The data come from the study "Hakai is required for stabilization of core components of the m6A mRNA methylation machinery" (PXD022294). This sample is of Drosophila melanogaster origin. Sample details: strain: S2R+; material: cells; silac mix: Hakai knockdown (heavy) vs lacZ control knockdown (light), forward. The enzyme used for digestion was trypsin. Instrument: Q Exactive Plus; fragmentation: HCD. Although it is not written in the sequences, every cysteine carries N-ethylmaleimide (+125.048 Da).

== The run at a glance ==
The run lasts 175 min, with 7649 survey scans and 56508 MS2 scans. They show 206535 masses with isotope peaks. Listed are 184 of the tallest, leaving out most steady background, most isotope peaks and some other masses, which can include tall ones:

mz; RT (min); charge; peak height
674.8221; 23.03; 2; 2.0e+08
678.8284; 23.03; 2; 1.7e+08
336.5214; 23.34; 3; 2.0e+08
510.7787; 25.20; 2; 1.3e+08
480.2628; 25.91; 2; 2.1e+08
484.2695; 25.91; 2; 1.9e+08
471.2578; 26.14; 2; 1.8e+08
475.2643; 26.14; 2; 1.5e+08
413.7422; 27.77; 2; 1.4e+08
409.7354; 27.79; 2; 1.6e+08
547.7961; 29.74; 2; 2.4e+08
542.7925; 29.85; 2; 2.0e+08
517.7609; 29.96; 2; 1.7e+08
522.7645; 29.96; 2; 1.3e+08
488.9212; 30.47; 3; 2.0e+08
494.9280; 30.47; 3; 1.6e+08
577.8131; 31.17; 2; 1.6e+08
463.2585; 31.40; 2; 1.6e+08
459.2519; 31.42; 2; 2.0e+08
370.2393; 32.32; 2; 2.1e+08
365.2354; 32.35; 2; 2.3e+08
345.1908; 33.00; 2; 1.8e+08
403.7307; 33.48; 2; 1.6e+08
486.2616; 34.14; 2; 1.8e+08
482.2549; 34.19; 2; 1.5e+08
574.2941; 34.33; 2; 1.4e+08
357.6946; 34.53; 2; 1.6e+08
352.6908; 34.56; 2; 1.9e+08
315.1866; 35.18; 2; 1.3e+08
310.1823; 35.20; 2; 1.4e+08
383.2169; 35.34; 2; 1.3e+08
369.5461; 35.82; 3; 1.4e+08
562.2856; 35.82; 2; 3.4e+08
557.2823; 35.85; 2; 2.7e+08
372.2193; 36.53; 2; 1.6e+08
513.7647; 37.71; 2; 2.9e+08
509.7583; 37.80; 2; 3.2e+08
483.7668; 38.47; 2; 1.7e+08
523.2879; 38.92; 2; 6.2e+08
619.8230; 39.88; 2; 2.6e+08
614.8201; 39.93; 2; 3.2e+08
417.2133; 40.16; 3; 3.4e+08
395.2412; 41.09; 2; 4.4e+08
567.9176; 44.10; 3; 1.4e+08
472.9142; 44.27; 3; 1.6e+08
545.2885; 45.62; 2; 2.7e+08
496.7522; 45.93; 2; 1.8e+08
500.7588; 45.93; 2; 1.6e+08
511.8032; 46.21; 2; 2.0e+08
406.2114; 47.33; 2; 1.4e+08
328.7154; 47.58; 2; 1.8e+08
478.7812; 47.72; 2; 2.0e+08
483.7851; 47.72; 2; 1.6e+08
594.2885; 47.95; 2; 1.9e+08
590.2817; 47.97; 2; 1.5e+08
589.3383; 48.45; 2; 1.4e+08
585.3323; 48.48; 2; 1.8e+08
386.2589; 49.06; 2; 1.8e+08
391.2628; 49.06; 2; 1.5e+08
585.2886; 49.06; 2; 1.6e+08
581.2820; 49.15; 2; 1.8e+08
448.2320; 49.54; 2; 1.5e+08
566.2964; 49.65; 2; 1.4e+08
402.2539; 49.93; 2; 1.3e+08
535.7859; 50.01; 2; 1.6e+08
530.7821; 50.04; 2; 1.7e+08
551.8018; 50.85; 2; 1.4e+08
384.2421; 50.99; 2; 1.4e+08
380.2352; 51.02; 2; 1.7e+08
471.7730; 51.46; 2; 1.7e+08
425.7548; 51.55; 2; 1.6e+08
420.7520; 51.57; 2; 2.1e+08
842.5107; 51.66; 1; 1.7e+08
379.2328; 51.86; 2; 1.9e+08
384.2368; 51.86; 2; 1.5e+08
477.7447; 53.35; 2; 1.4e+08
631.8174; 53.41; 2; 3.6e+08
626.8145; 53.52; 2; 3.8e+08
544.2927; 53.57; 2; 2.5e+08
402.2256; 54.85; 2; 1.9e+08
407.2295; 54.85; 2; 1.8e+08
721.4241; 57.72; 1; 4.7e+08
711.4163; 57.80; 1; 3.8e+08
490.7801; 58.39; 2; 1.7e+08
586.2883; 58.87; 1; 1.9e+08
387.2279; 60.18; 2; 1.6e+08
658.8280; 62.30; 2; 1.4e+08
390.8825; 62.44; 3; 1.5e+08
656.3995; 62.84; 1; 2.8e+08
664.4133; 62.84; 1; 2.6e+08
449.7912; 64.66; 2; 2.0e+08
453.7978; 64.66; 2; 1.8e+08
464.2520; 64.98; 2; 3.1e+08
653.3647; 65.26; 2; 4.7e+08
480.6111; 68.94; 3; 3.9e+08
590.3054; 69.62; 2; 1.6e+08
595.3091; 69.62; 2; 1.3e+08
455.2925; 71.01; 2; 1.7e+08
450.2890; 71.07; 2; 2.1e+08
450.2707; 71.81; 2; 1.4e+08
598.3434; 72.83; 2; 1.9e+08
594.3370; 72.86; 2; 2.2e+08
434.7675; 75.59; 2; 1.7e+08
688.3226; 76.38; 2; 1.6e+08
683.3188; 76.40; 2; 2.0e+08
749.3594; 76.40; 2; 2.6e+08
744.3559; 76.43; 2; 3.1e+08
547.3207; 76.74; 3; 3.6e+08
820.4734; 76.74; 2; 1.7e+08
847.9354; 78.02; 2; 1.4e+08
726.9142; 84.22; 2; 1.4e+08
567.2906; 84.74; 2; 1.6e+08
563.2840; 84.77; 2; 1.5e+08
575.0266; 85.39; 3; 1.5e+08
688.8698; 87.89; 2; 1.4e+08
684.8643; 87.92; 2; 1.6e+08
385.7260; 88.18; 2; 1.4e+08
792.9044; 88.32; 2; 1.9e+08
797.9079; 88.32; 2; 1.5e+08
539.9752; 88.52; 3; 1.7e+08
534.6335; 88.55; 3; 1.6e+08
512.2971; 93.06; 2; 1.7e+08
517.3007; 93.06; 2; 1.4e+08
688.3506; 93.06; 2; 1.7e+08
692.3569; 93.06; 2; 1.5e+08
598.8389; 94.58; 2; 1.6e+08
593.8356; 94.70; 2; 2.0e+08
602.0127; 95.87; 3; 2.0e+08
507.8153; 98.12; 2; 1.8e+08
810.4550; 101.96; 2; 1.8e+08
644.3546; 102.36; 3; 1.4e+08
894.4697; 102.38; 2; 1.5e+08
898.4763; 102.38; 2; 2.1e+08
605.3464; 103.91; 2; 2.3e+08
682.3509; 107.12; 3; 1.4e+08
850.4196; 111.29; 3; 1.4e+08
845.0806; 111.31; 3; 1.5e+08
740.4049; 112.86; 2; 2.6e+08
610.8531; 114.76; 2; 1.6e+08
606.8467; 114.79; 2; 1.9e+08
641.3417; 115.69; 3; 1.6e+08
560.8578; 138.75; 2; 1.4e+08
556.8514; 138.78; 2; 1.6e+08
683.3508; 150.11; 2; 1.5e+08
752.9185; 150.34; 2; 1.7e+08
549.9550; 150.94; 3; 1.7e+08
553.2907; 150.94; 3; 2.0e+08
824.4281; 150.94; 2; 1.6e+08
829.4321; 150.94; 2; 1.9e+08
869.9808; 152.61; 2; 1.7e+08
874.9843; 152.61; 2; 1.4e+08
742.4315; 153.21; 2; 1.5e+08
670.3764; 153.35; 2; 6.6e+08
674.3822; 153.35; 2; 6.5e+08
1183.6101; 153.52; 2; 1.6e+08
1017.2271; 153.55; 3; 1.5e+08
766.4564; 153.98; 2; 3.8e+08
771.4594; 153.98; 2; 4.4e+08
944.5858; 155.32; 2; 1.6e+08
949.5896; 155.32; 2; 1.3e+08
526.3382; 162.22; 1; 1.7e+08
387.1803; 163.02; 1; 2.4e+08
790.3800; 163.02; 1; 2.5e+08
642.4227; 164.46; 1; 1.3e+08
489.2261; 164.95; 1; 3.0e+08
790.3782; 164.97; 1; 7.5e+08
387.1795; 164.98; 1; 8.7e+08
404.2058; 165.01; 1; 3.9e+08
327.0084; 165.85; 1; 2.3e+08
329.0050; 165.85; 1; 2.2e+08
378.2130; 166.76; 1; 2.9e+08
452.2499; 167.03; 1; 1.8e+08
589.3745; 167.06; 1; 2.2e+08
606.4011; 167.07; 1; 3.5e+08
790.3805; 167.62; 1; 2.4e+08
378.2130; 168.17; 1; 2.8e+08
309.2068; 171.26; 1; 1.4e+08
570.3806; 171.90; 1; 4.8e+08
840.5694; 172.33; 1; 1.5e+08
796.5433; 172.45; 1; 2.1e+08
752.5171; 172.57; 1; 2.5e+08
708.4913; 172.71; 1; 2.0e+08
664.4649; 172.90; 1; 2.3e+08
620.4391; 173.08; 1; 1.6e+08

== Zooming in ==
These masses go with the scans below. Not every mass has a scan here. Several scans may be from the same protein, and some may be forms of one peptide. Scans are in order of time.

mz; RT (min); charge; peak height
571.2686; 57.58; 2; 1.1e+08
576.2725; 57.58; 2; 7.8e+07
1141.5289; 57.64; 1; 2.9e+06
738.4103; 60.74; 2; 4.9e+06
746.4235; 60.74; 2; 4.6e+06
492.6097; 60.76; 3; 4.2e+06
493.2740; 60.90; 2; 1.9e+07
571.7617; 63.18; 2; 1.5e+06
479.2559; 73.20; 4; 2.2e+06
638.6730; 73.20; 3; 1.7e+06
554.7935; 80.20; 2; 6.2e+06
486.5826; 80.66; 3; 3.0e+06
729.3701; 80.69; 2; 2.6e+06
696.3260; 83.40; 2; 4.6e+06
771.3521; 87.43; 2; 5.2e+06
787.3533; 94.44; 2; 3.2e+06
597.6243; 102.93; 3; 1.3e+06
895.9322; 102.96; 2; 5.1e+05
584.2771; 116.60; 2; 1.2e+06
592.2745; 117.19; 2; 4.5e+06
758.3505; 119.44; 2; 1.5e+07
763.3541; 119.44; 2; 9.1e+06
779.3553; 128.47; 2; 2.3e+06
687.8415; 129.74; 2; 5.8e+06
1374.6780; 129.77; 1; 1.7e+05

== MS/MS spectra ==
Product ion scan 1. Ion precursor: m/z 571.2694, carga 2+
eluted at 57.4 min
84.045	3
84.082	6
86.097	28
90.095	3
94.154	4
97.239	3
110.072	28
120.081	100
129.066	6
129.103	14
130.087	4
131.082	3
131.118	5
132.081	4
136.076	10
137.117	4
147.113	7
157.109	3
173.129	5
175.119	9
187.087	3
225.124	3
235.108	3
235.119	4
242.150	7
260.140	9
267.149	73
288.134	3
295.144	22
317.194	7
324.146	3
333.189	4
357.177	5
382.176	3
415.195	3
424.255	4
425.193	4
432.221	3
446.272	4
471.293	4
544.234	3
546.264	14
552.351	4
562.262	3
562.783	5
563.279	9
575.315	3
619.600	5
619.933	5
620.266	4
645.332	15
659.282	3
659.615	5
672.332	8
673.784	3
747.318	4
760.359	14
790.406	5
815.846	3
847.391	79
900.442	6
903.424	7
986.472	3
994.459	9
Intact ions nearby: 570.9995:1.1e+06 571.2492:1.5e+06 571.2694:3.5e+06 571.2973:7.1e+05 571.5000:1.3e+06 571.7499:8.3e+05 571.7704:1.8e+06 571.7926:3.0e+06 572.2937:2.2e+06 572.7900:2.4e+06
Matched peaks:
- y1 +R, 175.119
- y3 +AA, 317.194
- y4 +D, 432.221
- y5 +N, 546.264
- y6 +V, 645.332
- y7 +D, 760.359
- y8 +S, 847.391
- y9 +F, 994.459
- b2 +FF, 295.144
- b3 +S, 382.176
- y1-H2O, 157.109
- y4-NH3, 415.195
- a2, 267.149
- p-H2O²⁺, 562.262
- int(FS), 235.108
- F immonium, 120.081
What it could be:
  FFSDVNDAAR - 99%
Protein: Very long-chain specific acyl-CoA dehydrogenase, mitochondrial (CG7461-RB, C9QPI7)

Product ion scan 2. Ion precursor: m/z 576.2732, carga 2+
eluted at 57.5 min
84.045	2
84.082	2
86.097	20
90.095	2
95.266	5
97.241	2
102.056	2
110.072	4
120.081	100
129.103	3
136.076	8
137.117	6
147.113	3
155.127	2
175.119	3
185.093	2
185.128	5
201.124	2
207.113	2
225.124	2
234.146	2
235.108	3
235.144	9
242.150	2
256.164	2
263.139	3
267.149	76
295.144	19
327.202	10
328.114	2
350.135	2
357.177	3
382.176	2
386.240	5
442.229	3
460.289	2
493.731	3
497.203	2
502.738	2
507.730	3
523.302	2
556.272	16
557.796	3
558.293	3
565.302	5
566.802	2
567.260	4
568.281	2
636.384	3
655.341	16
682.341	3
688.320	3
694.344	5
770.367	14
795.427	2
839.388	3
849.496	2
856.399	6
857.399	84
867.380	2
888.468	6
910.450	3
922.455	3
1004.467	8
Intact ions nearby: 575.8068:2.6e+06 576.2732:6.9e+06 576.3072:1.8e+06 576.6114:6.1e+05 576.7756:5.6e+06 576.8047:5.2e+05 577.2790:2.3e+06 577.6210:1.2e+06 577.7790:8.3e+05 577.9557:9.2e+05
Relative to scan 1, the neutral mass is about 10.01 Da heavier. The peaks in common include scan 1's b2 and b3. Moved by the same mass: scan 1's y1 to 185.128, y3 to 327.202, y4 to 442.229, y5 to 556.272, y6 to 655.341.
Matched peaks:
- y1 +R[+10.0083], 185.128
- y2 +A, 256.164
- y3 +A, 327.202
- y4 +D, 442.229
- y5 +N, 556.272
- y6 +V, 655.341
- y7 +D, 770.367
- y8 +S, 857.399
- y9 +F, 1004.467
- y9²⁺, 502.738
- b2 +FF, 295.144
- b3 +S, 382.176
- b4 +D, 497.203
- y8-H2O, 839.388
- y9-H2O²⁺, 493.731
- a2, 267.149
- int(FS-CO), 207.113
- int(FS), 235.108
- int(FSD), 350.135
- F immonium, 120.081
What it could be:
  FFSDVNDAAR[+10.0083] - 99%
Protein: Very long-chain specific acyl-CoA dehydrogenase, mitochondrial (CG7461-RB, C9QPI7)

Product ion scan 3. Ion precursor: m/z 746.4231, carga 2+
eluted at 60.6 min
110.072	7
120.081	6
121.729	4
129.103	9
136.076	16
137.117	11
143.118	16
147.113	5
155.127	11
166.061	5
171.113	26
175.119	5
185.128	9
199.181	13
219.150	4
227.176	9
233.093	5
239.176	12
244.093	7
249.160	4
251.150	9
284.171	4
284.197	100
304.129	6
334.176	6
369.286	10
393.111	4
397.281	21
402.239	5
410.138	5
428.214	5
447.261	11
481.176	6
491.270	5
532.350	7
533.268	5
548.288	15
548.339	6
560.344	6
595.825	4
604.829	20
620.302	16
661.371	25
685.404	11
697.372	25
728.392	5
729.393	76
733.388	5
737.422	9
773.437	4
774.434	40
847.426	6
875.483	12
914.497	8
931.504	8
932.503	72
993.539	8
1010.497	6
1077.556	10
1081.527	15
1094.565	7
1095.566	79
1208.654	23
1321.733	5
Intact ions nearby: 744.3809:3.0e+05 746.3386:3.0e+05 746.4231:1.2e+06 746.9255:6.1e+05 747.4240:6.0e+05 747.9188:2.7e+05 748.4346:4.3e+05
Matched peaks:
- y1 +K[+8.0142], 155.127
- y2 +E, 284.171
- y4 +QK[+8.0142], 548.339
- y6 +PE, 774.434
- y7 +T, 875.483
- y8 +G, 932.503
- y9 +Y, 1095.566
- y9²⁺, 548.288
- y10²⁺ +L, 604.829
- y11 +L, 1321.733
- y11²⁺, 661.371
- b2 +GI, 171.113
- b3 +L, 284.197
- b4 +L, 397.281
- b5 +Y, 560.344
- y1-H2O, 137.117
- y8-H2O, 914.497
- y9-H2O, 1077.556
- a2, 143.118
- a4, 369.286
- a5, 532.350
- p-H2O²⁺, 737.422
- int(IL-CO), 199.181
- int(IL), 227.176
- int(LYG), 334.176
- int(LLYG), 447.261
- int(PEQK[+8.0142]), 491.270
- Y immonium, 136.076
What it could be:
  GILLYGTPEQK[+8.0142]EK[+8.0142] - 99%
Protein: Very long-chain specific acyl-CoA dehydrogenase, mitochondrial (CG7461-RB, C9QPI7)

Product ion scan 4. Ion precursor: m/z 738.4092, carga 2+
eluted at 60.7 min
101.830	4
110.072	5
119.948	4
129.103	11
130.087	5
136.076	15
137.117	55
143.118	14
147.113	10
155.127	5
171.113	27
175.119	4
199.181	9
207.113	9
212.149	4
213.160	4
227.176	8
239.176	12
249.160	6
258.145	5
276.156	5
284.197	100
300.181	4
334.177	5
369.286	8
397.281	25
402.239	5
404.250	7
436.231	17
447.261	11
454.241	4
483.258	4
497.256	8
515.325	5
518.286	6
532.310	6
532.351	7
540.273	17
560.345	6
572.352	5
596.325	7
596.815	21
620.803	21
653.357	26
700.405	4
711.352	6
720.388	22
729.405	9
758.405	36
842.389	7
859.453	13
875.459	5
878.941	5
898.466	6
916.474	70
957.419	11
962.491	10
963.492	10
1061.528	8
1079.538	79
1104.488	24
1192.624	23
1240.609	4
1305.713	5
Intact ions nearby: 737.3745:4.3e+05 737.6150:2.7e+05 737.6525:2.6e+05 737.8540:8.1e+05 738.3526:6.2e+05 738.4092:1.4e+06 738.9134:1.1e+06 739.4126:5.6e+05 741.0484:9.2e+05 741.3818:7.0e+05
Compared with scan 3, this peptide measures about 16.03 Da lighter. Recurring here: that scan's b2, b3, b4 and b5. Shifted by that mass: scan 3's y4 to 532.310, y6 to 758.405, y7 to 859.453, y8 to 916.474, y9 to 1079.538.
Matched peaks:
- y1 +K, 147.113
- y2 +E, 276.156
- y3 +K, 404.250
- y4 +Q, 532.310
- y6 +PE, 758.405
- y7 +T, 859.453
- y8 +G, 916.474
- y9 +Y, 1079.538
- y9²⁺, 540.273
- y10 +L, 1192.624
- y10²⁺, 596.815
- y11 +L, 1305.713
- y11²⁺, 653.357
- b2 +GI, 171.113
- b3 +L, 284.197
- b4 +L, 397.281
- b5 +Y, 560.345
- y1-H2O, 129.103
- y1-NH3, 130.087
- y2-H2O, 258.145
- y8-H2O, 898.466
- y9-H2O, 1061.528
- b7-H2O, 700.405
- a2, 143.118
- a4, 369.286
- a5, 532.351
- p-H2O²⁺, 729.405
- int(IL-CO), 199.181
- int(IL), 227.176
- int(LYG), 334.177
- int(LLYG), 447.261
- int(PEQK), 483.258
- Y immonium, 136.076
What it could be:
  GILLYGTPEQKEK - 99%
Protein: Very long-chain specific acyl-CoA dehydrogenase, mitochondrial (CG7461-RB, C9QPI7)

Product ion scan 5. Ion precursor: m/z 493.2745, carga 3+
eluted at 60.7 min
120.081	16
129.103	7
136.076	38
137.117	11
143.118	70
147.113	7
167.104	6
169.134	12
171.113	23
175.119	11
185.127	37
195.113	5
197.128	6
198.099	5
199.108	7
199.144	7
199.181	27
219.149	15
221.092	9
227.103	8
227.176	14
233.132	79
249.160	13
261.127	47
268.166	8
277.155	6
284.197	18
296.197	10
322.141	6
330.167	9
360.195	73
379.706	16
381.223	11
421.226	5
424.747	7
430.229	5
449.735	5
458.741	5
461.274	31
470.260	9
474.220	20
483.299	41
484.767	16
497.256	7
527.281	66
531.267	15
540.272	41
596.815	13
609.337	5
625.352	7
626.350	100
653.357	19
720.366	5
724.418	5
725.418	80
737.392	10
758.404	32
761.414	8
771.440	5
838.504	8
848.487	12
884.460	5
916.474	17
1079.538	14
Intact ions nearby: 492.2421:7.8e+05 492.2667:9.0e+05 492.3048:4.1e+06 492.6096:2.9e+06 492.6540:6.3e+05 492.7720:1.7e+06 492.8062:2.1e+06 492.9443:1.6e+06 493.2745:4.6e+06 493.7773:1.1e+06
Matched peaks:
- y1 +K, 147.113
- y6, 758.404
- y6²⁺, 379.706
- y7²⁺ +T, 430.229
- y8 +G, 916.474
- y8²⁺, 458.741
- y9 +Y, 1079.538
- y9²⁺, 540.272
- y10²⁺ +L, 596.815
- y11²⁺ +L, 653.357
- b2 +GI, 171.113
- b3 +L, 284.197
- y1-H2O, 129.103
- y7-H2O²⁺, 421.226
- y8-H2O²⁺, 449.735
- y9-H2O²⁺, 531.267
- a2, 143.118
- int(YGT), 322.141
- Y immonium, 136.076
What it could be:
  GILLYGTPEQKEK selected as M+2 - 90%
Protein: Very long-chain specific acyl-CoA dehydrogenase, mitochondrial (CG7461-RB, C9QPI7)

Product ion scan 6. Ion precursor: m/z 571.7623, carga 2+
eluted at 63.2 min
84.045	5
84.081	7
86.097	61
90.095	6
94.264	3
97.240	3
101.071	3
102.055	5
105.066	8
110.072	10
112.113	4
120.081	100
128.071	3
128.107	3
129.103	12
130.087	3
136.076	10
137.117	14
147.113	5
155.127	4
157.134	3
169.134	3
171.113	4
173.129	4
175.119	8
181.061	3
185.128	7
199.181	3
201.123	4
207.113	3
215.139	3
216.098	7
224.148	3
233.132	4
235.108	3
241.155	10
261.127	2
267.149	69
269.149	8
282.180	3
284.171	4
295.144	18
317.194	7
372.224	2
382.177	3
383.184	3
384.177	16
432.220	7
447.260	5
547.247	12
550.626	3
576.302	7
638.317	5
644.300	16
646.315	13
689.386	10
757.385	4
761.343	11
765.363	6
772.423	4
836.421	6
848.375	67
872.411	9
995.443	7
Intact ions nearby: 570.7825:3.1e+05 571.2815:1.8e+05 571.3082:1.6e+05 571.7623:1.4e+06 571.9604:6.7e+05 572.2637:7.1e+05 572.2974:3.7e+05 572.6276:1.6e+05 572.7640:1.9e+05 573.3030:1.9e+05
Relative to scan 1, this peptide measures about 0.99 Da heavier. Recurring here: scan 1's b2, b3, y1, y3 and y4. Moved by the same mass: that scan's y5 to 547.247, y6 to 646.315, y7 to 761.343, y8 to 848.375, y9 to 995.443.
Matched peaks:
- y1 +R, 175.119
- y3 +AA, 317.194
- y4 +D, 432.220
- y5 +N[+0.9840], 547.247
- y6 +V, 646.315
- y7 +D, 761.343
- y8 +S, 848.375
- y9 +F, 995.443
- b2 +FF, 295.144
- b3 +S, 382.177
- a2, 267.149
- int(FS-CO), 207.113
- int(FS), 235.108
- F immonium, 120.081
What it could be:
  FFSDVN[+0.9840]DAAR - 99%
Protein: Very long-chain specific acyl-CoA dehydrogenase, mitochondrial (CG7461-RB, C9QPI7)

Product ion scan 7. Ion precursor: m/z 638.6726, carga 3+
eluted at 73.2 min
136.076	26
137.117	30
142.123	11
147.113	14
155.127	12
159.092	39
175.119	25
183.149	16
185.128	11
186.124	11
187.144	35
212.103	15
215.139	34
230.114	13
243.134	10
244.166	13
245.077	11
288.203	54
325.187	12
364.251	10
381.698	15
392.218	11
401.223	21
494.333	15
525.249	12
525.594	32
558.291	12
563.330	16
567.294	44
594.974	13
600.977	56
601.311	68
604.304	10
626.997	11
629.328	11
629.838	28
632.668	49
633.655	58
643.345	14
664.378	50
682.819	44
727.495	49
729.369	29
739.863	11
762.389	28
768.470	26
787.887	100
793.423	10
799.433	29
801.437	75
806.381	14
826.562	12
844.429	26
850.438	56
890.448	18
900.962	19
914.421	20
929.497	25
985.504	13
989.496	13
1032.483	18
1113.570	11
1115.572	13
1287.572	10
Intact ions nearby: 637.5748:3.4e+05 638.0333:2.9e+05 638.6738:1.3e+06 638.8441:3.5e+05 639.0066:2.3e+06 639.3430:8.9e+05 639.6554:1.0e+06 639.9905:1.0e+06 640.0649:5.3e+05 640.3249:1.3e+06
Matched peaks:
- y1 +R, 175.119
- y4 +QLF, 563.330
- y5 +T, 664.378
- y6 +H, 801.437
- y6²⁺, 401.223
- y7 +Q, 929.497
- y8 +W, 1115.572
- y8²⁺, 558.291
- y10²⁺ +VA, 643.345
- y12²⁺ +GD, 729.369
- y13²⁺ +K, 793.423
- y15²⁺ +GG, 850.438
- y15³⁺, 567.294
- y16²⁺ +T, 900.962
- y16³⁺, 600.977
- b2 +LT, 215.139
- b7, 629.328
- b9 +VA, 799.433
- b10 +W, 985.504
- b11 +Q, 1113.570
- y6-H2O²⁺, 392.218
- a2, 187.144
- a3, 244.166
- p-H2O³⁺, 632.668
- W immonium, 159.092
- y16³⁺ iso1, 601.311
What it could be:
  LTGGKGDVAWQHTQLFR - 99%
Protein: Peptide-N(4)-(N-acetyl-beta-glucosaminyl)asparagine amidase (Pngl, Q7KRR5)

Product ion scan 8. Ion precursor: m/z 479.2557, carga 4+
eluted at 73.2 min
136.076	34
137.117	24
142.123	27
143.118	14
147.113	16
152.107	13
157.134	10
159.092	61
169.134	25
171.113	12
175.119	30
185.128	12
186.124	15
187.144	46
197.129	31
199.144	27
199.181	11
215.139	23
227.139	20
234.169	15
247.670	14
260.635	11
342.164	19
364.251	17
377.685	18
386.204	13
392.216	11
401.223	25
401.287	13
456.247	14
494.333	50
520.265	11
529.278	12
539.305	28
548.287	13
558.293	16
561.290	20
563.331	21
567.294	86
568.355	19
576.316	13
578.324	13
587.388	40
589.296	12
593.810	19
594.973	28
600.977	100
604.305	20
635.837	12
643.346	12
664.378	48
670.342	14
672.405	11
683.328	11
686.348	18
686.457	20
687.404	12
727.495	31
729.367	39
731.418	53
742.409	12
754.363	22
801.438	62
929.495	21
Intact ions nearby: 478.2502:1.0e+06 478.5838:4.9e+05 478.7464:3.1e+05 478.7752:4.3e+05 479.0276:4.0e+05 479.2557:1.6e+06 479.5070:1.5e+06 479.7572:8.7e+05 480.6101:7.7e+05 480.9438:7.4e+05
The same neutral mass as scan 7, at another charge and at about the same time. Shared peaks include scan 7's y6, y6²⁺, y7, y8²⁺, y10²⁺, y12²⁺, y15³⁺ and y16³⁺.
Matched peaks:
- y1 +R, 175.119
- y4 +QLF, 563.331
- y5 +T, 664.378
- y6 +H, 801.438
- y6²⁺, 401.223
- y7 +Q, 929.495
- y8²⁺ +W, 558.293
- y9²⁺ +A, 593.810
- y10²⁺ +V, 643.346
- y12²⁺ +GD, 729.367
- y13³⁺ +K, 529.278
- y14³⁺ +G, 548.287
- y15³⁺ +G, 567.294
- y16³⁺ +T, 600.977
- b2 +LT, 215.139
- y6-H2O²⁺, 392.216
- y7-H2O²⁺, 456.247
- b2-H2O, 197.129
- a2, 187.144
- int(VA-CO), 143.118
- int(VA), 171.113
- int(GK), 186.124
- W immonium, 159.092
What it could be:
  LTGGKGDVAWQHTQLFR - 99%
Protein: Peptide-N(4)-(N-acetyl-beta-glucosaminyl)asparagine amidase (Pngl, Q7KRR5)

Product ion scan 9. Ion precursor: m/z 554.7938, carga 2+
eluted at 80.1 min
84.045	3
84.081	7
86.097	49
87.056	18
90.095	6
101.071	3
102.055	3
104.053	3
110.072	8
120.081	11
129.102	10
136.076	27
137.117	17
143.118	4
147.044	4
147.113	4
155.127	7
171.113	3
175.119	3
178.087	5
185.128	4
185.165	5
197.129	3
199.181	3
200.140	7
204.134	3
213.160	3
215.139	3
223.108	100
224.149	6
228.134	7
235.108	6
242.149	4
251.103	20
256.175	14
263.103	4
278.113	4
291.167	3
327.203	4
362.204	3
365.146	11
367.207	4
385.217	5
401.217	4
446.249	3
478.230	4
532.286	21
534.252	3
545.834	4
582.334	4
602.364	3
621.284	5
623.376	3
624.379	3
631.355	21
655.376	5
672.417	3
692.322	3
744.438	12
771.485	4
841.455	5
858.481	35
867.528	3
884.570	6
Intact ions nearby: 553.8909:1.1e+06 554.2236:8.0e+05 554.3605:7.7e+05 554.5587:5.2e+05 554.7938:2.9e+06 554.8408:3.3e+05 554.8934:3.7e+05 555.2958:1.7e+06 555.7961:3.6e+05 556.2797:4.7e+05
Matched peaks:
- y1 +K[+8.0142], 155.127
- y2 +T, 256.175
- y3 +E, 385.217
- y4 +F, 532.286
- y5 +V, 631.355
- y6 +L, 744.438
- y7 +N, 858.481
- b2 +SY, 251.103
- b3 +N, 365.146
- b4 +L, 478.230
- y1-H2O, 137.117
- y3-H2O, 367.207
- y7-NH3, 841.455
- a2, 223.108
- int(LV-CO), 185.165
- int(NL-CO), 200.140
- int(LV), 213.160
- int(NL), 228.134
- int(YN), 278.113
- int(NLV), 327.203
- E-H2O immonium, 84.045
- L/I immonium, 86.097
- N immonium, 87.056
- E immonium, 102.055
- F immonium, 120.081
- Y immonium, 136.076
What it could be:
  SYNLVFETK[+8.0142] - 99%
Protein: Peptide-N(4)-(N-acetyl-beta-glucosaminyl)asparagine amidase (Pngl, Q7KRR5)

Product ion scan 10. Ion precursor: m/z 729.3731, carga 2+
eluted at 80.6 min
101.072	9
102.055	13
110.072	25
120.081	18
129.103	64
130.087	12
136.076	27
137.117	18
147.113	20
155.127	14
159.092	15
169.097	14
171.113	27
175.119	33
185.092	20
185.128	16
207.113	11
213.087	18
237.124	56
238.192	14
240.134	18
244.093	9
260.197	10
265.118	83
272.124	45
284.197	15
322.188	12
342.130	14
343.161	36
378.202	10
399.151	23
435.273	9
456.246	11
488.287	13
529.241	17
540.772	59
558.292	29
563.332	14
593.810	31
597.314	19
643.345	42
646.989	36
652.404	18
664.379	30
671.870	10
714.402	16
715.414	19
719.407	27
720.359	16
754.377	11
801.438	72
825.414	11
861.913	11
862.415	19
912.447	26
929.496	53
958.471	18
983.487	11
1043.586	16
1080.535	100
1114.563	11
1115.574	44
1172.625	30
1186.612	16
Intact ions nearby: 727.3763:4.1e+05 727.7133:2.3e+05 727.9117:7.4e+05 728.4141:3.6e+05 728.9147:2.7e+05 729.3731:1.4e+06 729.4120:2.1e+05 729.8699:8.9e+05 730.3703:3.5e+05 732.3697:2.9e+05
Relative to scan 8, the neutral mass is about 456.26 Da lighter. Shared peaks include that scan's y1, y4, y5, y6, y7, y8²⁺, y9²⁺ and y10²⁺.
Matched peaks:
- y1 +R, 175.119
- y2 +F, 322.188
- y3 +L, 435.273
- y4 +Q, 563.332
- y5 +T, 664.379
- y6 +H, 801.438
- y7 +Q, 929.496
- y8 +W, 1115.574
- y8²⁺, 558.292
- y9 +A, 1186.612
- y9²⁺, 593.810
- y10²⁺ +V, 643.345
- b3 +GDV, 272.124
- b4 +A, 343.161
- b5 +W, 529.241
- y7-H2O²⁺, 456.246
- p-H2O²⁺, 720.359
- Q immonium, 101.072
- H immonium, 110.072
- F immonium, 120.081
- W immonium, 159.092
What it could be:
  GDVAWQHTQLFR - 99%
Protein: Peptide-N(4)-(N-acetyl-beta-glucosaminyl)asparagine amidase (Pngl, Q7KRR5)

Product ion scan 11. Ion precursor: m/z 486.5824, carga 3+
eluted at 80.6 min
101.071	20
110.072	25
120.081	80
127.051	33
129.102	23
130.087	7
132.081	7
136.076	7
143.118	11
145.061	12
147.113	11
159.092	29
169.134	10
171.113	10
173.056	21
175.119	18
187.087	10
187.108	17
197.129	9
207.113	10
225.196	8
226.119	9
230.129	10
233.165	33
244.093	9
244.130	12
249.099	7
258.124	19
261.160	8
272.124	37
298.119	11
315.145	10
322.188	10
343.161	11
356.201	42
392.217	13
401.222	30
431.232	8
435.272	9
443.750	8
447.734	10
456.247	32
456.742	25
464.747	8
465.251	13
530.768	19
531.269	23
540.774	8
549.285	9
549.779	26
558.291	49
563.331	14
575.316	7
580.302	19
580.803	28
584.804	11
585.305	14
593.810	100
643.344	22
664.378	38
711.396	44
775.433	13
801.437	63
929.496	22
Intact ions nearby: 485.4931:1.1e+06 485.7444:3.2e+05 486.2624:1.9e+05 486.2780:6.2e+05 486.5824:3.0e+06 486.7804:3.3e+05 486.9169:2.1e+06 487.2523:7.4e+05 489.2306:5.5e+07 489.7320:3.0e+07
Same neutral mass as scan 10, at another charge and at about the same time. Recurring here: scan 10's y3, y4, y5, y6, y7, y8²⁺, y9²⁺ and y10²⁺.
Matched peaks:
- y1 +R, 175.119
- y2 +F, 322.188
- y3 +L, 435.272
- y4 +Q, 563.331
- y5 +T, 664.378
- y6 +H, 801.437
- y6²⁺, 401.222
- y7 +Q, 929.496
- y7²⁺, 465.251
- y8²⁺ +W, 558.291
- y9²⁺ +A, 593.810
- y10²⁺ +V, 643.344
- b2 +GD, 173.056
- b3 +V, 272.124
- b4 +A, 343.161
- y6-H2O²⁺, 392.217
- y7-H2O²⁺, 456.247
- y7-NH3²⁺, 456.742
- y8-H2O²⁺, 549.285
- y8-NH3²⁺, 549.779
- y9-H2O²⁺, 584.804
- a2, 145.061
- a3, 244.130
- int(VA-CO), 143.118
- int(VA), 171.113
- int(AW-CO), 230.129
- int(LF-CO), 233.165
- int(AW), 258.124
- int(LF), 261.160
- int(WQ), 315.145
- Q immonium, 101.071
- H immonium, 110.072
- F immonium, 120.081
- W immonium, 159.092
- y9-H2O²⁺ iso1, 585.305
What it could be:
  GDVAWQHTQLFR - 99%
Protein: Peptide-N(4)-(N-acetyl-beta-glucosaminyl)asparagine amidase (Pngl, Q7KRR5)

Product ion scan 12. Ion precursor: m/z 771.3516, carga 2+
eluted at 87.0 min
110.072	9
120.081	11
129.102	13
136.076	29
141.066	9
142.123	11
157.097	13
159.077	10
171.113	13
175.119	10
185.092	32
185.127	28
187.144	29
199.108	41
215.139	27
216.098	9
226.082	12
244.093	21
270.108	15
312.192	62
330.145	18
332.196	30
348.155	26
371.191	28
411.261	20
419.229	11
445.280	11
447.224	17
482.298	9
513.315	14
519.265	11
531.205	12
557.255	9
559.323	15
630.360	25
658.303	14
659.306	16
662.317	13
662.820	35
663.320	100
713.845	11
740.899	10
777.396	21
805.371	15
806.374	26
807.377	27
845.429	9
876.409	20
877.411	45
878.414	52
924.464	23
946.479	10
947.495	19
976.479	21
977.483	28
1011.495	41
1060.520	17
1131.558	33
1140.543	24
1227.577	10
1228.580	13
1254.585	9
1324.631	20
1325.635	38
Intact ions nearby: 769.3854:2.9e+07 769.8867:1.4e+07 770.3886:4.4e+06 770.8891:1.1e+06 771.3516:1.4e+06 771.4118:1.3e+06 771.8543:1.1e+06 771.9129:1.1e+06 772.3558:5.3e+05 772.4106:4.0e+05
Matched peaks:
- y1 +R[+10.0083], 185.127
- y2 +F, 332.196
- y3 +I, 445.280
- y4 +N, 559.323
- y5 +A, 630.360
- y6 +M[+15.9949], 777.396
- y7 +F, 924.464
- y8 +S, 1011.495
- y9 +E, 1140.543
- y10 +N, 1254.585
- b2 +AS, 159.077
- b5 +ENE, 531.205
- y8-CH4SO, 947.495
- b2-H2O, 141.066
- b3-H2O, 270.108
- F immonium, 120.081
What it could be:
  ASENESFM[+15.9949]ANIFR[+10.0083] - 99%
Protein: Very long-chain specific acyl-CoA dehydrogenase, mitochondrial (CG7461-RB, C9QPI7)

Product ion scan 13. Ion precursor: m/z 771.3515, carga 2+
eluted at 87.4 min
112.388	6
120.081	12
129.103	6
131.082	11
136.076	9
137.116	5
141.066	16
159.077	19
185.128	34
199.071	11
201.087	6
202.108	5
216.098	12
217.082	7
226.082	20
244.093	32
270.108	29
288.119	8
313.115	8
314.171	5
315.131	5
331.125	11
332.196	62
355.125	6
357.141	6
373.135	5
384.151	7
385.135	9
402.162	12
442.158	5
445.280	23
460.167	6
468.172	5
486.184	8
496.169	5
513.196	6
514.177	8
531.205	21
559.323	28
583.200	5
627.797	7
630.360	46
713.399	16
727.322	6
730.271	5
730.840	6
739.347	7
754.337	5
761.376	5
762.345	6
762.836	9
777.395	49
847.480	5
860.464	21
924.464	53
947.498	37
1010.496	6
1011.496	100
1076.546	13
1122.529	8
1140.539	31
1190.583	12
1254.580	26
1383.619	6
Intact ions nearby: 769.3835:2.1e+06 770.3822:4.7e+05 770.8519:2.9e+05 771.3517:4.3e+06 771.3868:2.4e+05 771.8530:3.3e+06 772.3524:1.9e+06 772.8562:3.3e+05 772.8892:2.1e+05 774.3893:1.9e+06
Same precursor as scan 12 and at about the same time. Recurring here: that scan's y3, y4, y5, y6, y7, y8, y9 and y10.
Matched peaks:
- y1 +R[+10.0083], 185.128
- y2 +F, 332.196
- y3 +I, 445.280
- y4 +N, 559.323
- y5 +A, 630.360
- y6 +M[+15.9949], 777.395
- y7 +F, 924.464
- y8 +S, 1011.496
- y9 +E, 1140.539
- y10 +N, 1254.580
- y10²⁺, 627.797
- y11 +E, 1383.619
- b2 +AS, 159.077
- b3 +E, 288.119
- b4 +N, 402.162
- b5 +E, 531.205
- y6-CH4SO, 713.399
- y7-CH4SO, 860.464
- y8-CH4SO, 947.498
- y9-CH4SO, 1076.546
- y9-H2O, 1122.529
- y10-CH4SO, 1190.583
- y12-NH3²⁺, 727.322
- b2-H2O, 141.066
- b3-H2O, 270.108
- b4-H2O, 384.151
- b4-NH3, 385.135
- b5-H2O, 513.196
- b5-NH3, 514.177
- a2, 131.082
- p-CH4SO²⁺, 739.347
- p-H2O²⁺, 762.345
- p-NH3²⁺, 762.836
- int(SE-H2O), 199.071
- int(EN-CO), 216.098
- int(SE), 217.082
- int(EN-H2O), 226.082
- int(EN), 244.093
- int(SEN-H2O), 313.115
- int(SEN), 331.125
- int(ENE-H2O), 355.125
- int(ENE), 373.135
- int(SENE), 460.167
- F immonium, 120.081
What it could be:
  ASENESFM[+15.9949]ANIFR[+10.0083] - 99%
Protein: Very long-chain specific acyl-CoA dehydrogenase, mitochondrial (CG7461-RB, C9QPI7)

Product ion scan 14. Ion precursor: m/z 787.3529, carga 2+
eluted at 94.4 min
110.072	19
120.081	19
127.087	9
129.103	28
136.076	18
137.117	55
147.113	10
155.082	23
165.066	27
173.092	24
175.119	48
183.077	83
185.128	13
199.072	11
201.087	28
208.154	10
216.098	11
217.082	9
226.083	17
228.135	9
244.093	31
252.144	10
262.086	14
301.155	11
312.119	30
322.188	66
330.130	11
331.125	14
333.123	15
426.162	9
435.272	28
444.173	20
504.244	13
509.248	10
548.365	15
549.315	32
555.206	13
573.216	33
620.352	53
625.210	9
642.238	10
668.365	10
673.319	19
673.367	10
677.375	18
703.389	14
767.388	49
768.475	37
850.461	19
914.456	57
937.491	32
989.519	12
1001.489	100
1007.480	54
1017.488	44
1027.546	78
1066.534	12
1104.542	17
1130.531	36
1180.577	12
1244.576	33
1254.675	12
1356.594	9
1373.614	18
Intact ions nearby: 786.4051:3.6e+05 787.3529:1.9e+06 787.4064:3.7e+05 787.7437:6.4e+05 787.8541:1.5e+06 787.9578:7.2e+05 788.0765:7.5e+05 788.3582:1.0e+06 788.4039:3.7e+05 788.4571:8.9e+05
Matched peaks:
- y1 +R, 175.119
- y2 +F, 322.188
- y3 +I, 435.272
- y4 +N, 549.315
- y5 +A, 620.352
- y6 +M[+15.9949], 767.388
- y7 +F, 914.456
- y8 +S, 1001.489
- y9 +E, 1130.531
- y10 +N, 1244.576
- y11 +E, 1373.614
- b2 +[+42.0106]-AS, 201.087
- b3 +E, 330.130
- b4 +N, 444.173
- b5 +E, 573.216
- y6-CH4SO, 703.389
- y7-CH4SO, 850.461
- y8-CH4SO, 937.491
- y9-CH4SO, 1066.534
- y10-CH4SO, 1180.577
- y11-NH3, 1356.594
- b2-H2O, 183.077
- b3-H2O, 312.119
- b4-H2O, 426.162
- b5-H2O, 555.206
- b6-H2O, 642.238
- a2, 173.092
- int(SE-H2O), 199.072
- int(EN-CO), 216.098
- int(SE), 217.082
- int(EN-H2O), 226.083
- int(NI), 228.135
- int(EN), 244.093
- int(SEN), 331.125
- int(M[+15.9949]AN), 333.123
- F immonium, 120.081
What it could be:
  [+42.0106]-ASENESFM[+15.9949]ANIFR - 80%
Protein: Very long-chain specific acyl-CoA dehydrogenase, mitochondrial (CG7461-RB, C9QPI7), if the peptide is right

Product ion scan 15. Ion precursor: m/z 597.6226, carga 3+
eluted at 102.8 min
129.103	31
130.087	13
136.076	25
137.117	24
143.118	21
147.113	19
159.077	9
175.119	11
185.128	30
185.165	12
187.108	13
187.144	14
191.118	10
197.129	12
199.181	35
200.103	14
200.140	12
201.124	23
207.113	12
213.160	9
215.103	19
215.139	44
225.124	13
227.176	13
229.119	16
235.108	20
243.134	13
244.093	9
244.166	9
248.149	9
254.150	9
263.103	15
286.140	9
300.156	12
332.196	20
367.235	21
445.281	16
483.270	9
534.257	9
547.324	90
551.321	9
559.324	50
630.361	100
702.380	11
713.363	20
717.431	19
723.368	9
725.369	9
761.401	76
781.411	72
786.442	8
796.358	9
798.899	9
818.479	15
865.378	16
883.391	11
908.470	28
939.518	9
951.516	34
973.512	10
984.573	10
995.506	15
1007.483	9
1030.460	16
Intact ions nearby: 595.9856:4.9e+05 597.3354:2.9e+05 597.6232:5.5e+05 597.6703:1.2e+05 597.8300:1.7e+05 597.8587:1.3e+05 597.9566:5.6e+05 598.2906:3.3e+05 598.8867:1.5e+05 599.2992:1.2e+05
Compared with scan 12, this peptide measures about 249.16 Da heavier. Shared peaks include scan 12's y1, y2, y3, y4 and y5.
Matched peaks:
- y1 +R[+10.0083], 185.128
- y2 +F, 332.196
- y3 +I, 445.281
- y4 +N, 559.324
- y5 +A, 630.361
- y6 +M, 761.401
- y7 +F, 908.470
- y8 +S, 995.506
- b7, 796.358
- b8 +S, 883.391
- b9 +F, 1030.460
- b2-H2O, 248.149
- b8-H2O, 865.378
What it could be:
  EK[+8.0142]ASENESFMANIFR[+10.0083] - 99%
Protein: Very long-chain specific acyl-CoA dehydrogenase, mitochondrial (CG7461-RB, C9QPI7)

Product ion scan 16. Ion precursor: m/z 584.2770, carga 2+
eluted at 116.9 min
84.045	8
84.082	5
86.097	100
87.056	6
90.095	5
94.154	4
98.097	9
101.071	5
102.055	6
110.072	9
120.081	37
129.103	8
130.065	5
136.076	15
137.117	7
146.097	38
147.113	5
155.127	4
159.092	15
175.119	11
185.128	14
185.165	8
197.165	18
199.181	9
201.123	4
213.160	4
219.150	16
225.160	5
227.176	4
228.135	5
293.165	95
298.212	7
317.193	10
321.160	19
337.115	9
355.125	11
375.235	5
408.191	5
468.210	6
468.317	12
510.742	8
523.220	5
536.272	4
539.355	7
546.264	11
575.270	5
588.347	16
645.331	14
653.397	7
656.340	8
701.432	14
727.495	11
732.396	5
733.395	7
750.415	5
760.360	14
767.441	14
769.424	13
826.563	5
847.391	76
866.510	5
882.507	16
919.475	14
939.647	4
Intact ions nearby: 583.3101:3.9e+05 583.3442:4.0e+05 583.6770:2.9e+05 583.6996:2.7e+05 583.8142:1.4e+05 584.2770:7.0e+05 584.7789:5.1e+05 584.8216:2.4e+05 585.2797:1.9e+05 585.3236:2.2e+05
Compared with scan 1, the neutral mass is about 26.02 Da heavier. Shared peaks include that scan's y1, y3, y5, y6, y7 and y8. Shifted by that mass: scan 1's b2 to 321.160, b3 to 408.191.
Matched peaks:
- y1 +R, 175.119
- y3 +AA, 317.193
- y5 +ND, 546.264
- y6 +V, 645.331
- y7 +D, 760.360
- y8 +S, 847.391
- b2 +[+26.0157]-FF, 321.160
- b3 +S, 408.191
- b4 +D, 523.220
- a1, 146.097
- a2, 293.165
- p-H2O²⁺, 575.270
- N immonium, 87.056
- F immonium, 120.081
What it could be:
  [+26.0157]-FFSDVNDAAR - 65%
Protein: Very long-chain specific acyl-CoA dehydrogenase, mitochondrial (CG7461-RB, C9QPI7), if the peptide is right

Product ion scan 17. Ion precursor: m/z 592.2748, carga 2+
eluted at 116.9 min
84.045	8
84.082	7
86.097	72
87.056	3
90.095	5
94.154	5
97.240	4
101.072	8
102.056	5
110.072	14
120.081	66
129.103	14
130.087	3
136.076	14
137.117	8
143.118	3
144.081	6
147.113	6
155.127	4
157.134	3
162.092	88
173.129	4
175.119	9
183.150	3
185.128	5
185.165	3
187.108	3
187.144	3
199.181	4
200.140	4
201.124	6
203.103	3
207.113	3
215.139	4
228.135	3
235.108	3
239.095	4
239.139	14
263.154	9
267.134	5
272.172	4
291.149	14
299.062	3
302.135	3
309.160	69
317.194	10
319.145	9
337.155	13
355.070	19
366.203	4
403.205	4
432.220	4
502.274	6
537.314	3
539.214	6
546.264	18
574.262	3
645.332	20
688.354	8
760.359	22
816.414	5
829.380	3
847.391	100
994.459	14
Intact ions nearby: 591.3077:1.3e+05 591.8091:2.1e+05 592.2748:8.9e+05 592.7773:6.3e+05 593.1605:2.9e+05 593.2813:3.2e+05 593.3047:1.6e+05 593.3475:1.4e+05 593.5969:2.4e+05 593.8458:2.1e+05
Compared with scan 1, this peptide measures about 42.01 Da heavier. Shared peaks include that scan's y1, y3, y4, y5, y6, y7, y8 and y9. Moved by the same mass: that scan's b2 to 337.155.
Matched peaks:
- y1 +R, 175.119
- y3 +AA, 317.194
- y4 +D, 432.220
- y5 +N, 546.264
- y6 +V, 645.332
- y7 +D, 760.359
- y8 +S, 847.391
- y9 +F, 994.459
- b2 +[+42.0106]-FF, 337.155
- b4 +SD, 539.214
- y8-H2O, 829.380
- b2-H2O, 319.145
- a1, 162.092
- a2, 309.160
- int(FS-CO), 207.113
- int(FS), 235.108
- int(SDV), 302.135
- N immonium, 87.056
- F immonium, 120.081
What it could be:
  [+42.0106]-FFSDVNDAAR - 80%
Protein: Very long-chain specific acyl-CoA dehydrogenase, mitochondrial (CG7461-RB, C9QPI7), if the peptide is right

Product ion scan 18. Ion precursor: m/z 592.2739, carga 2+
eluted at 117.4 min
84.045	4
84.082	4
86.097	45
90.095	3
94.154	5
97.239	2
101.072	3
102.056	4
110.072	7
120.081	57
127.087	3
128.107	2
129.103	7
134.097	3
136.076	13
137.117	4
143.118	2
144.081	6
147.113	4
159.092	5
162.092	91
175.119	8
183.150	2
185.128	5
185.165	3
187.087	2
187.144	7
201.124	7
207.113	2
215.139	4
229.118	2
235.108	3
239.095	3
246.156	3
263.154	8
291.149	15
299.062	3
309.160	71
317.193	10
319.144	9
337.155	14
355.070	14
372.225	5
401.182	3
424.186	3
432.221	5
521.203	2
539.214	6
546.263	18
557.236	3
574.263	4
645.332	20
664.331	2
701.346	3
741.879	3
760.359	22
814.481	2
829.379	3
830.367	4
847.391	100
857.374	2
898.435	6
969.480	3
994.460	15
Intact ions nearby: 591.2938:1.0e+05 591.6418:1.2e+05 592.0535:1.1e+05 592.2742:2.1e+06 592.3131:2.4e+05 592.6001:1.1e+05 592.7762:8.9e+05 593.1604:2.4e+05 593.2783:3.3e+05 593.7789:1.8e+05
Against scan 1, this peptide measures about 42.01 Da heavier. The peaks in common include scan 1's y1, y3, y4, y5, y6, y7, y8 and y9. Shifted by that mass: scan 1's b2 to 337.155, b3 to 424.186.
Matched peaks:
- y1 +R, 175.119
- y2 +A, 246.156
- y3 +A, 317.193
- y4 +D, 432.221
- y5 +N, 546.263
- y6 +V, 645.332
- y7 +D, 760.359
- y8 +S, 847.391
- y9 +F, 994.460
- b2 +[+42.0106]-FF, 337.155
- b3 +S, 424.186
- b4 +D, 539.214
- y8-H2O, 829.379
- y8-NH3, 830.367
- b2-H2O, 319.144
- b4-H2O, 521.203
- a1, 162.092
- a2, 309.160
- int(FS-CO), 207.113
- int(FS), 235.108
- F immonium, 120.081
What it could be:
  [+42.0106]-FFSDVNDAAR - 80%
Protein: Very long-chain specific acyl-CoA dehydrogenase, mitochondrial (CG7461-RB, C9QPI7), if the peptide is right

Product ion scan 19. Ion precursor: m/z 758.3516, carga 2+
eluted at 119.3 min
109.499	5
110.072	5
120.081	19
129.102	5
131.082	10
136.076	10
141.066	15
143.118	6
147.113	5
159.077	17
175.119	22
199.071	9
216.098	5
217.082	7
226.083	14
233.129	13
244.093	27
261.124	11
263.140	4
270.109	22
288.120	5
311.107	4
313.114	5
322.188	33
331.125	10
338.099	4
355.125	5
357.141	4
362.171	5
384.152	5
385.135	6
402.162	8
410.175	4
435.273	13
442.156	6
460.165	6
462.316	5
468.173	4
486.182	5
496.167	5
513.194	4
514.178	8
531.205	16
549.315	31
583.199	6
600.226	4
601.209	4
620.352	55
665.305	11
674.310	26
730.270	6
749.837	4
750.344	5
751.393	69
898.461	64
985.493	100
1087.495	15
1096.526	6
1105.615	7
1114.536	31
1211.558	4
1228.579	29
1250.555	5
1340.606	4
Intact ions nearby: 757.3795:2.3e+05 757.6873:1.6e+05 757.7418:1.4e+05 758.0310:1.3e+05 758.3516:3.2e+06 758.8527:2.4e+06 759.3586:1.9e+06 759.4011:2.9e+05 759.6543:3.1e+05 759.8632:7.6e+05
Compared with scan 13, this peptide measures about 26.00 Da lighter. Recurring here: scan 13's b2, b3, b4 and b5. Moved by the same mass: scan 13's y6 to 751.393, y7 to 898.461, y8 to 985.493, y9 to 1114.536, y10 to 1228.579.
Matched peaks:
- y1 +R, 175.119
- y2 +F, 322.188
- y3 +I, 435.273
- y4 +N, 549.315
- y5 +A, 620.352
- y6 +M, 751.393
- y7 +F, 898.461
- y8 +S, 985.493
- y9 +E, 1114.536
- y10 +N, 1228.579
- b2 +AS, 159.077
- b3 +E, 288.120
- b4 +N, 402.162
- b5 +E, 531.205
- y9-H2O, 1096.526
- y10-NH3, 1211.558
- y11-NH3, 1340.606
- b2-H2O, 141.066
- b3-H2O, 270.109
- b4-H2O, 384.152
- b4-NH3, 385.135
- b5-H2O, 513.194
- b5-NH3, 514.178
- b6-H2O, 600.226
- b6-NH3, 601.209
- a2, 131.082
- p-NH3²⁺, 749.837
- int(SE-H2O), 199.071
- int(EN-CO), 216.098
- int(SE), 217.082
- int(EN-H2O), 226.083
- int(EN), 244.093
- int(SEN-H2O), 313.114
- int(SEN), 331.125
- int(SENE), 460.165
- F immonium, 120.081
- p-NH3²⁺ iso1, 750.344
What it could be:
  ASENESFMANIFR - 99%
Protein: Very long-chain specific acyl-CoA dehydrogenase, mitochondrial (CG7461-RB, C9QPI7)

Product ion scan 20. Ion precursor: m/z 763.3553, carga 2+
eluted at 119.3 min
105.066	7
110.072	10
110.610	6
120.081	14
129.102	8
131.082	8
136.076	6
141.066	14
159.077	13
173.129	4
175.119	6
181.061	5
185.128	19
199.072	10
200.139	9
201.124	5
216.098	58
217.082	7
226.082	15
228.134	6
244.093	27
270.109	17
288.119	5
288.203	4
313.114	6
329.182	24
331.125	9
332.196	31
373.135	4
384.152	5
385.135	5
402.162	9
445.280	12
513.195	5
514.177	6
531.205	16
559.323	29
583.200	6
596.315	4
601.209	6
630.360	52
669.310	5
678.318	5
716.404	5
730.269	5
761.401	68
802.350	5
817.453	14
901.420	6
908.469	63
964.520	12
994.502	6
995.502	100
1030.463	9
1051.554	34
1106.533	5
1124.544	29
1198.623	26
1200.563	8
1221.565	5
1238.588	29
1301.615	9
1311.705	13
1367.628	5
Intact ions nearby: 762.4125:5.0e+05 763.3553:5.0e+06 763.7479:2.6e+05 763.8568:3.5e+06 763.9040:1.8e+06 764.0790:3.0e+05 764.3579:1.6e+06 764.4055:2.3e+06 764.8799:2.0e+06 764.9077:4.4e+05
Relative to scan 19, the neutral mass is about 10.01 Da heavier. The peaks in common include scan 19's b2, b3, b4 and b5. Moved by the same mass: scan 19's y1 to 185.128, y2 to 332.196, y3 to 445.280, y4 to 559.323, y5 to 630.360.
Matched peaks:
- y1 +R[+10.0083], 185.128
- y2 +F, 332.196
- y3 +I, 445.280
- y4 +N, 559.323
- y5 +A, 630.360
- y6 +M, 761.401
- y7 +F, 908.469
- y8 +S, 995.502
- y9 +E, 1124.544
- y10 +N, 1238.588
- y11 +E, 1367.628
- b2 +AS, 159.077
- b3 +E, 288.119
- b4 +N, 402.162
- b5 +E, 531.205
- y9-H2O, 1106.533
- y10-NH3, 1221.565
- b2-H2O, 141.066
- b3-H2O, 270.109
- b4-H2O, 384.152
- b4-NH3, 385.135
- b5-H2O, 513.195
- b5-NH3, 514.177
- b6-NH3, 601.209
- a2, 131.082
- int(SE-H2O), 199.072
- int(NI-CO), 200.139
- int(EN-CO), 216.098
- int(SE), 217.082
- int(EN-H2O), 226.082
- int(NI), 228.134
- int(EN), 244.093
- int(SEN-H2O), 313.114
- int(SEN), 331.125
- int(ENE), 373.135
- F immonium, 120.081
What it could be:
  ASENESFMANIFR[+10.0083] - 99%
Protein: Very long-chain specific acyl-CoA dehydrogenase, mitochondrial (CG7461-RB, C9QPI7)

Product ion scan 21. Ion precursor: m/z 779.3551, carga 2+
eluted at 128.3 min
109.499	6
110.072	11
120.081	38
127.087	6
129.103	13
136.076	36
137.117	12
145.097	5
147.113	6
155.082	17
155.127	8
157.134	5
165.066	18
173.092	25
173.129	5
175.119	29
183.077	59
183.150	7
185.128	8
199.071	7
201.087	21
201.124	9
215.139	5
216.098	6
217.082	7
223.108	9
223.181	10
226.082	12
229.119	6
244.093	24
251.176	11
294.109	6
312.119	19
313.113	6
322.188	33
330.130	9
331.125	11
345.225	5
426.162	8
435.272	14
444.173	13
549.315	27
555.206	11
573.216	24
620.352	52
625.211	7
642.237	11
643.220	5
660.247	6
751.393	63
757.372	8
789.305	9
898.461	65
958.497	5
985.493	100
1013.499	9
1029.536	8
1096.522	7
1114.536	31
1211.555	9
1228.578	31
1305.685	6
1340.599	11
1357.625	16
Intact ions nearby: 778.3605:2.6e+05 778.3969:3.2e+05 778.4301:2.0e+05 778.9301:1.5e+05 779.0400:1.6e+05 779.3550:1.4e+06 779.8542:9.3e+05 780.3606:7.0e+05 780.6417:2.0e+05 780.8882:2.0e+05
Against scan 19, the neutral mass is about 42.01 Da heavier. The peaks in common include that scan's y3, y4, y5, y6, y7, y8, y9 and y10. Moved by the same mass: that scan's b2 to 201.087, b3 to 330.130, b4 to 444.173, b5 to 573.216.
Matched peaks:
- y1 +R, 175.119
- y2 +F, 322.188
- y3 +I, 435.272
- y4 +N, 549.315
- y5 +A, 620.352
- y6 +M, 751.393
- y7 +F, 898.461
- y8 +S, 985.493
- y9 +E, 1114.536
- y10 +N, 1228.578
- y11 +E, 1357.625
- b2 +[+42.0106]-AS, 201.087
- b3 +E, 330.130
- b4 +N, 444.173
- b5 +E, 573.216
- b6 +S, 660.247
- y9-H2O, 1096.522
- y10-NH3, 1211.555
- y11-NH3, 1340.599
- b2-H2O, 183.077
- b3-H2O, 312.119
- b4-H2O, 426.162
- b5-H2O, 555.206
- b6-H2O, 642.237
- b6-NH3, 643.220
- b7-H2O, 789.305
- a2, 173.092
- int(SE-H2O), 199.071
- int(EN-CO), 216.098
- int(SE), 217.082
- int(EN-H2O), 226.082
- int(EN), 244.093
- int(SEN-H2O), 313.113
- int(SEN), 331.125
- F immonium, 120.081
What it could be:
  [+42.0106]-ASENESFMANIFR - 85%
Protein: Very long-chain specific acyl-CoA dehydrogenase, mitochondrial (CG7461-RB, C9QPI7)

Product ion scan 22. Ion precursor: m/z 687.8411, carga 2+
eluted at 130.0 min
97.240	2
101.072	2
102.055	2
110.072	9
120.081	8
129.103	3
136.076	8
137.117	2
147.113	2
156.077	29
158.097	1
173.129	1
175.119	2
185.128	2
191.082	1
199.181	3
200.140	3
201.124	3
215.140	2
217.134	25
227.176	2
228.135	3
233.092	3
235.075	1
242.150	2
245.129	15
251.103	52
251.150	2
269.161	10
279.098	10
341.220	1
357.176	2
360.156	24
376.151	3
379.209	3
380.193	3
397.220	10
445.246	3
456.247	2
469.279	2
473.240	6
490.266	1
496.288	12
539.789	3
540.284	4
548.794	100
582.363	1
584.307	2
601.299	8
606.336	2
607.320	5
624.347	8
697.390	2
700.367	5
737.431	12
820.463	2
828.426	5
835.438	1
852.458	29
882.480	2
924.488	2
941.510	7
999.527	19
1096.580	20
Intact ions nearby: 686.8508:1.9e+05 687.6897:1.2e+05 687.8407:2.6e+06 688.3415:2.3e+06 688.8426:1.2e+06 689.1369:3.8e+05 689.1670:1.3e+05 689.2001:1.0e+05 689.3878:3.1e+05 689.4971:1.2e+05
Matched peaks:
- y1 +H, 156.077
- y2 +L, 269.161
- y3 +Q, 397.220
- y4 +V, 496.288
- y5 +Q, 624.347
- y6 +L, 737.431
- y7 +D, 852.458
- y8 +F, 999.527
- y9 +P, 1096.580
- y9²⁺, 548.794
- b2 +DY, 279.098
- b3 +P, 376.151
- y2-H2O, 251.150
- y3-H2O, 379.209
- y3-NH3, 380.193
- y5-NH3, 607.320
- y7-NH3, 835.438
- y9-H2O²⁺, 539.789
- y9-NH3²⁺, 540.284
- a2, 251.103
- int(QV-CO), 200.140
- int(PF-CO), 217.134
- int(QV), 228.135
- int(LQ), 242.150
- int(PF), 245.129
- int(LQV), 341.220
- int(DLQ), 357.176
- int(PFD), 360.156
- int(DLQV), 456.247
- int(LQVQ), 469.279
- int(PFDL), 473.240
- int(PFDLQ), 601.299
- int(PFDLQV), 700.367
- Q immonium, 101.072
- H immonium, 110.072
- F immonium, 120.081
- Y immonium, 136.076
What it could be:
  DYPFDLQVQLH - 99%
Protein: Peptide-N(4)-(N-acetyl-beta-glucosaminyl)asparagine amidase (Pngl, Q7KRR5)

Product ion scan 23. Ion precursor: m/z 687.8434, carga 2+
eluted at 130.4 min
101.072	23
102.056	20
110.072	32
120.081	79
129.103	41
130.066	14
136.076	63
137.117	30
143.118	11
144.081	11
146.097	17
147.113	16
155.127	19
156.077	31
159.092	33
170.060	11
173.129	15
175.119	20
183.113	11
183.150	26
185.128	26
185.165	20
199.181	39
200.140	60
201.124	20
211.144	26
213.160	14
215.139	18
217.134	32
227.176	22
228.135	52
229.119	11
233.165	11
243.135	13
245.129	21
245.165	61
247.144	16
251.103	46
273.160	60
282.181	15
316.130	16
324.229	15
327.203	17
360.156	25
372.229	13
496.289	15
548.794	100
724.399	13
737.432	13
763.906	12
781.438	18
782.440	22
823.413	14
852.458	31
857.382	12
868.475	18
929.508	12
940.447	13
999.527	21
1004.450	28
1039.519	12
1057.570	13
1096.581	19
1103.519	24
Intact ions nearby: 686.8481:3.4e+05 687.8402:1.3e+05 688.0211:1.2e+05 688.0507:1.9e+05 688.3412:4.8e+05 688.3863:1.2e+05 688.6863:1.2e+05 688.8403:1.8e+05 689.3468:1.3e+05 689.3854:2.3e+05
Same precursor as scan 22 and at about the same time. The peaks in common include scan 22's y1, y4, y6, y7, y8, y9 and y9²⁺.
Matched peaks:
- y1 +H, 156.077
- y4 +VQL, 496.289
- y6 +LQ, 737.432
- y7 +D, 852.458
- y8 +F, 999.527
- y9 +P, 1096.581
- y9²⁺, 548.794
- a2, 251.103
- int(PFD), 360.156
- Q immonium, 101.072
- H immonium, 110.072
- F immonium, 120.081
- Y immonium, 136.076
What it could be:
  DYPFDLQVQLH - 99%
Protein: Peptide-N(4)-(N-acetyl-beta-glucosaminyl)asparagine amidase (Pngl, Q7KRR5)

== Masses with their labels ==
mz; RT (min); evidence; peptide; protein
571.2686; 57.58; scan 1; FFSDVNDAAR; Very long-chain specific acyl-CoA dehydrogenase, mitochondrial (C9QPI7)
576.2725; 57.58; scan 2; FFSDVNDAAR[+10.0083]; Very long-chain specific acyl-CoA dehydrogenase, mitochondrial (C9QPI7)
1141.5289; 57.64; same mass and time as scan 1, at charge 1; FFSDVNDAAR; Very long-chain specific acyl-CoA dehydrogenase, mitochondrial (C9QPI7)
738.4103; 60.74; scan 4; GILLYGTPEQKEK; Very long-chain specific acyl-CoA dehydrogenase, mitochondrial (C9QPI7)
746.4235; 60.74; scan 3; GILLYGTPEQK[+8.0142]EK[+8.0142]; Very long-chain specific acyl-CoA dehydrogenase, mitochondrial (C9QPI7)
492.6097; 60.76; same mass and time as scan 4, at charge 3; GILLYGTPEQKEK; Very long-chain specific acyl-CoA dehydrogenase, mitochondrial (C9QPI7)
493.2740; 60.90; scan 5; GILLYGTPEQKEK selected as M+2; Very long-chain specific acyl-CoA dehydrogenase, mitochondrial (C9QPI7)
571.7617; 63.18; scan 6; FFSDVN[+0.9840]DAAR; Very long-chain specific acyl-CoA dehydrogenase, mitochondrial (C9QPI7)
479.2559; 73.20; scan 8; LTGGKGDVAWQHTQLFR; Pngl
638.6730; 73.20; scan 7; LTGGKGDVAWQHTQLFR; Pngl
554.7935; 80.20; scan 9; SYNLVFETK[+8.0142]; Pngl
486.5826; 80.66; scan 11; GDVAWQHTQLFR; Pngl
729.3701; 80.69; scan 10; GDVAWQHTQLFR; Pngl
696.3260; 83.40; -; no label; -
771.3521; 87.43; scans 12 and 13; ASENESFM[+15.9949]ANIFR[+10.0083]; Very long-chain specific acyl-CoA dehydrogenase, mitochondrial (C9QPI7)
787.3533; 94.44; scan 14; [+42.0106]-ASENESFM[+15.9949]ANIFR (uncertain); Very long-chain specific acyl-CoA dehydrogenase, mitochondrial (C9QPI7), if the peptide is right
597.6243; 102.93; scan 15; EK[+8.0142]ASENESFMANIFR[+10.0083]; Very long-chain specific acyl-CoA dehydrogenase, mitochondrial (C9QPI7)
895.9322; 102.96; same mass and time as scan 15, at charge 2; EK[+8.0142]ASENESFMANIFR[+10.0083]; Very long-chain specific acyl-CoA dehydrogenase, mitochondrial (C9QPI7)
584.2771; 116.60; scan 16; [+26.0157]-FFSDVNDAAR (uncertain); Very long-chain specific acyl-CoA dehydrogenase, mitochondrial (C9QPI7), if the peptide is right
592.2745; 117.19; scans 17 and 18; [+42.0106]-FFSDVNDAAR (uncertain); Very long-chain specific acyl-CoA dehydrogenase, mitochondrial (C9QPI7), if the peptide is right
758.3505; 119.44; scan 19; ASENESFMANIFR; Very long-chain specific acyl-CoA dehydrogenase, mitochondrial (C9QPI7)
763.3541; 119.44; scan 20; ASENESFMANIFR[+10.0083]; Very long-chain specific acyl-CoA dehydrogenase, mitochondrial (C9QPI7)
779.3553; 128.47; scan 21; [+42.0106]-ASENESFMANIFR; Very long-chain specific acyl-CoA dehydrogenase, mitochondrial (C9QPI7)
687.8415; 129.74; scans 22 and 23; DYPFDLQVQLH; Pngl
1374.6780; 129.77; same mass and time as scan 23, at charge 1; DYPFDLQVQLH; Pngl

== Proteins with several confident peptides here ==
- Scans 1, 2, 3, 4, 5, 6, 12, 13, 15, 19, 20 and 21: 4 peptides of Very long-chain specific acyl-CoA dehydrogenase, mitochondrial (CG7461-RB, C9QPI7). These scans cover residues 55-69, 102-111 and 178-190 of its 644 residues. Scans 14, 16, 17 and 18 may belong here too.
- Scans 7, 8, 9, 10, 11, 22 and 23: 4 peptides of Peptide-N(4)-(N-acetyl-beta-glucosaminyl)asparagine amidase (Pngl, Q7KRR5). These scans cover residues 558-566, 598-614 and 621-631 of its 631 residues.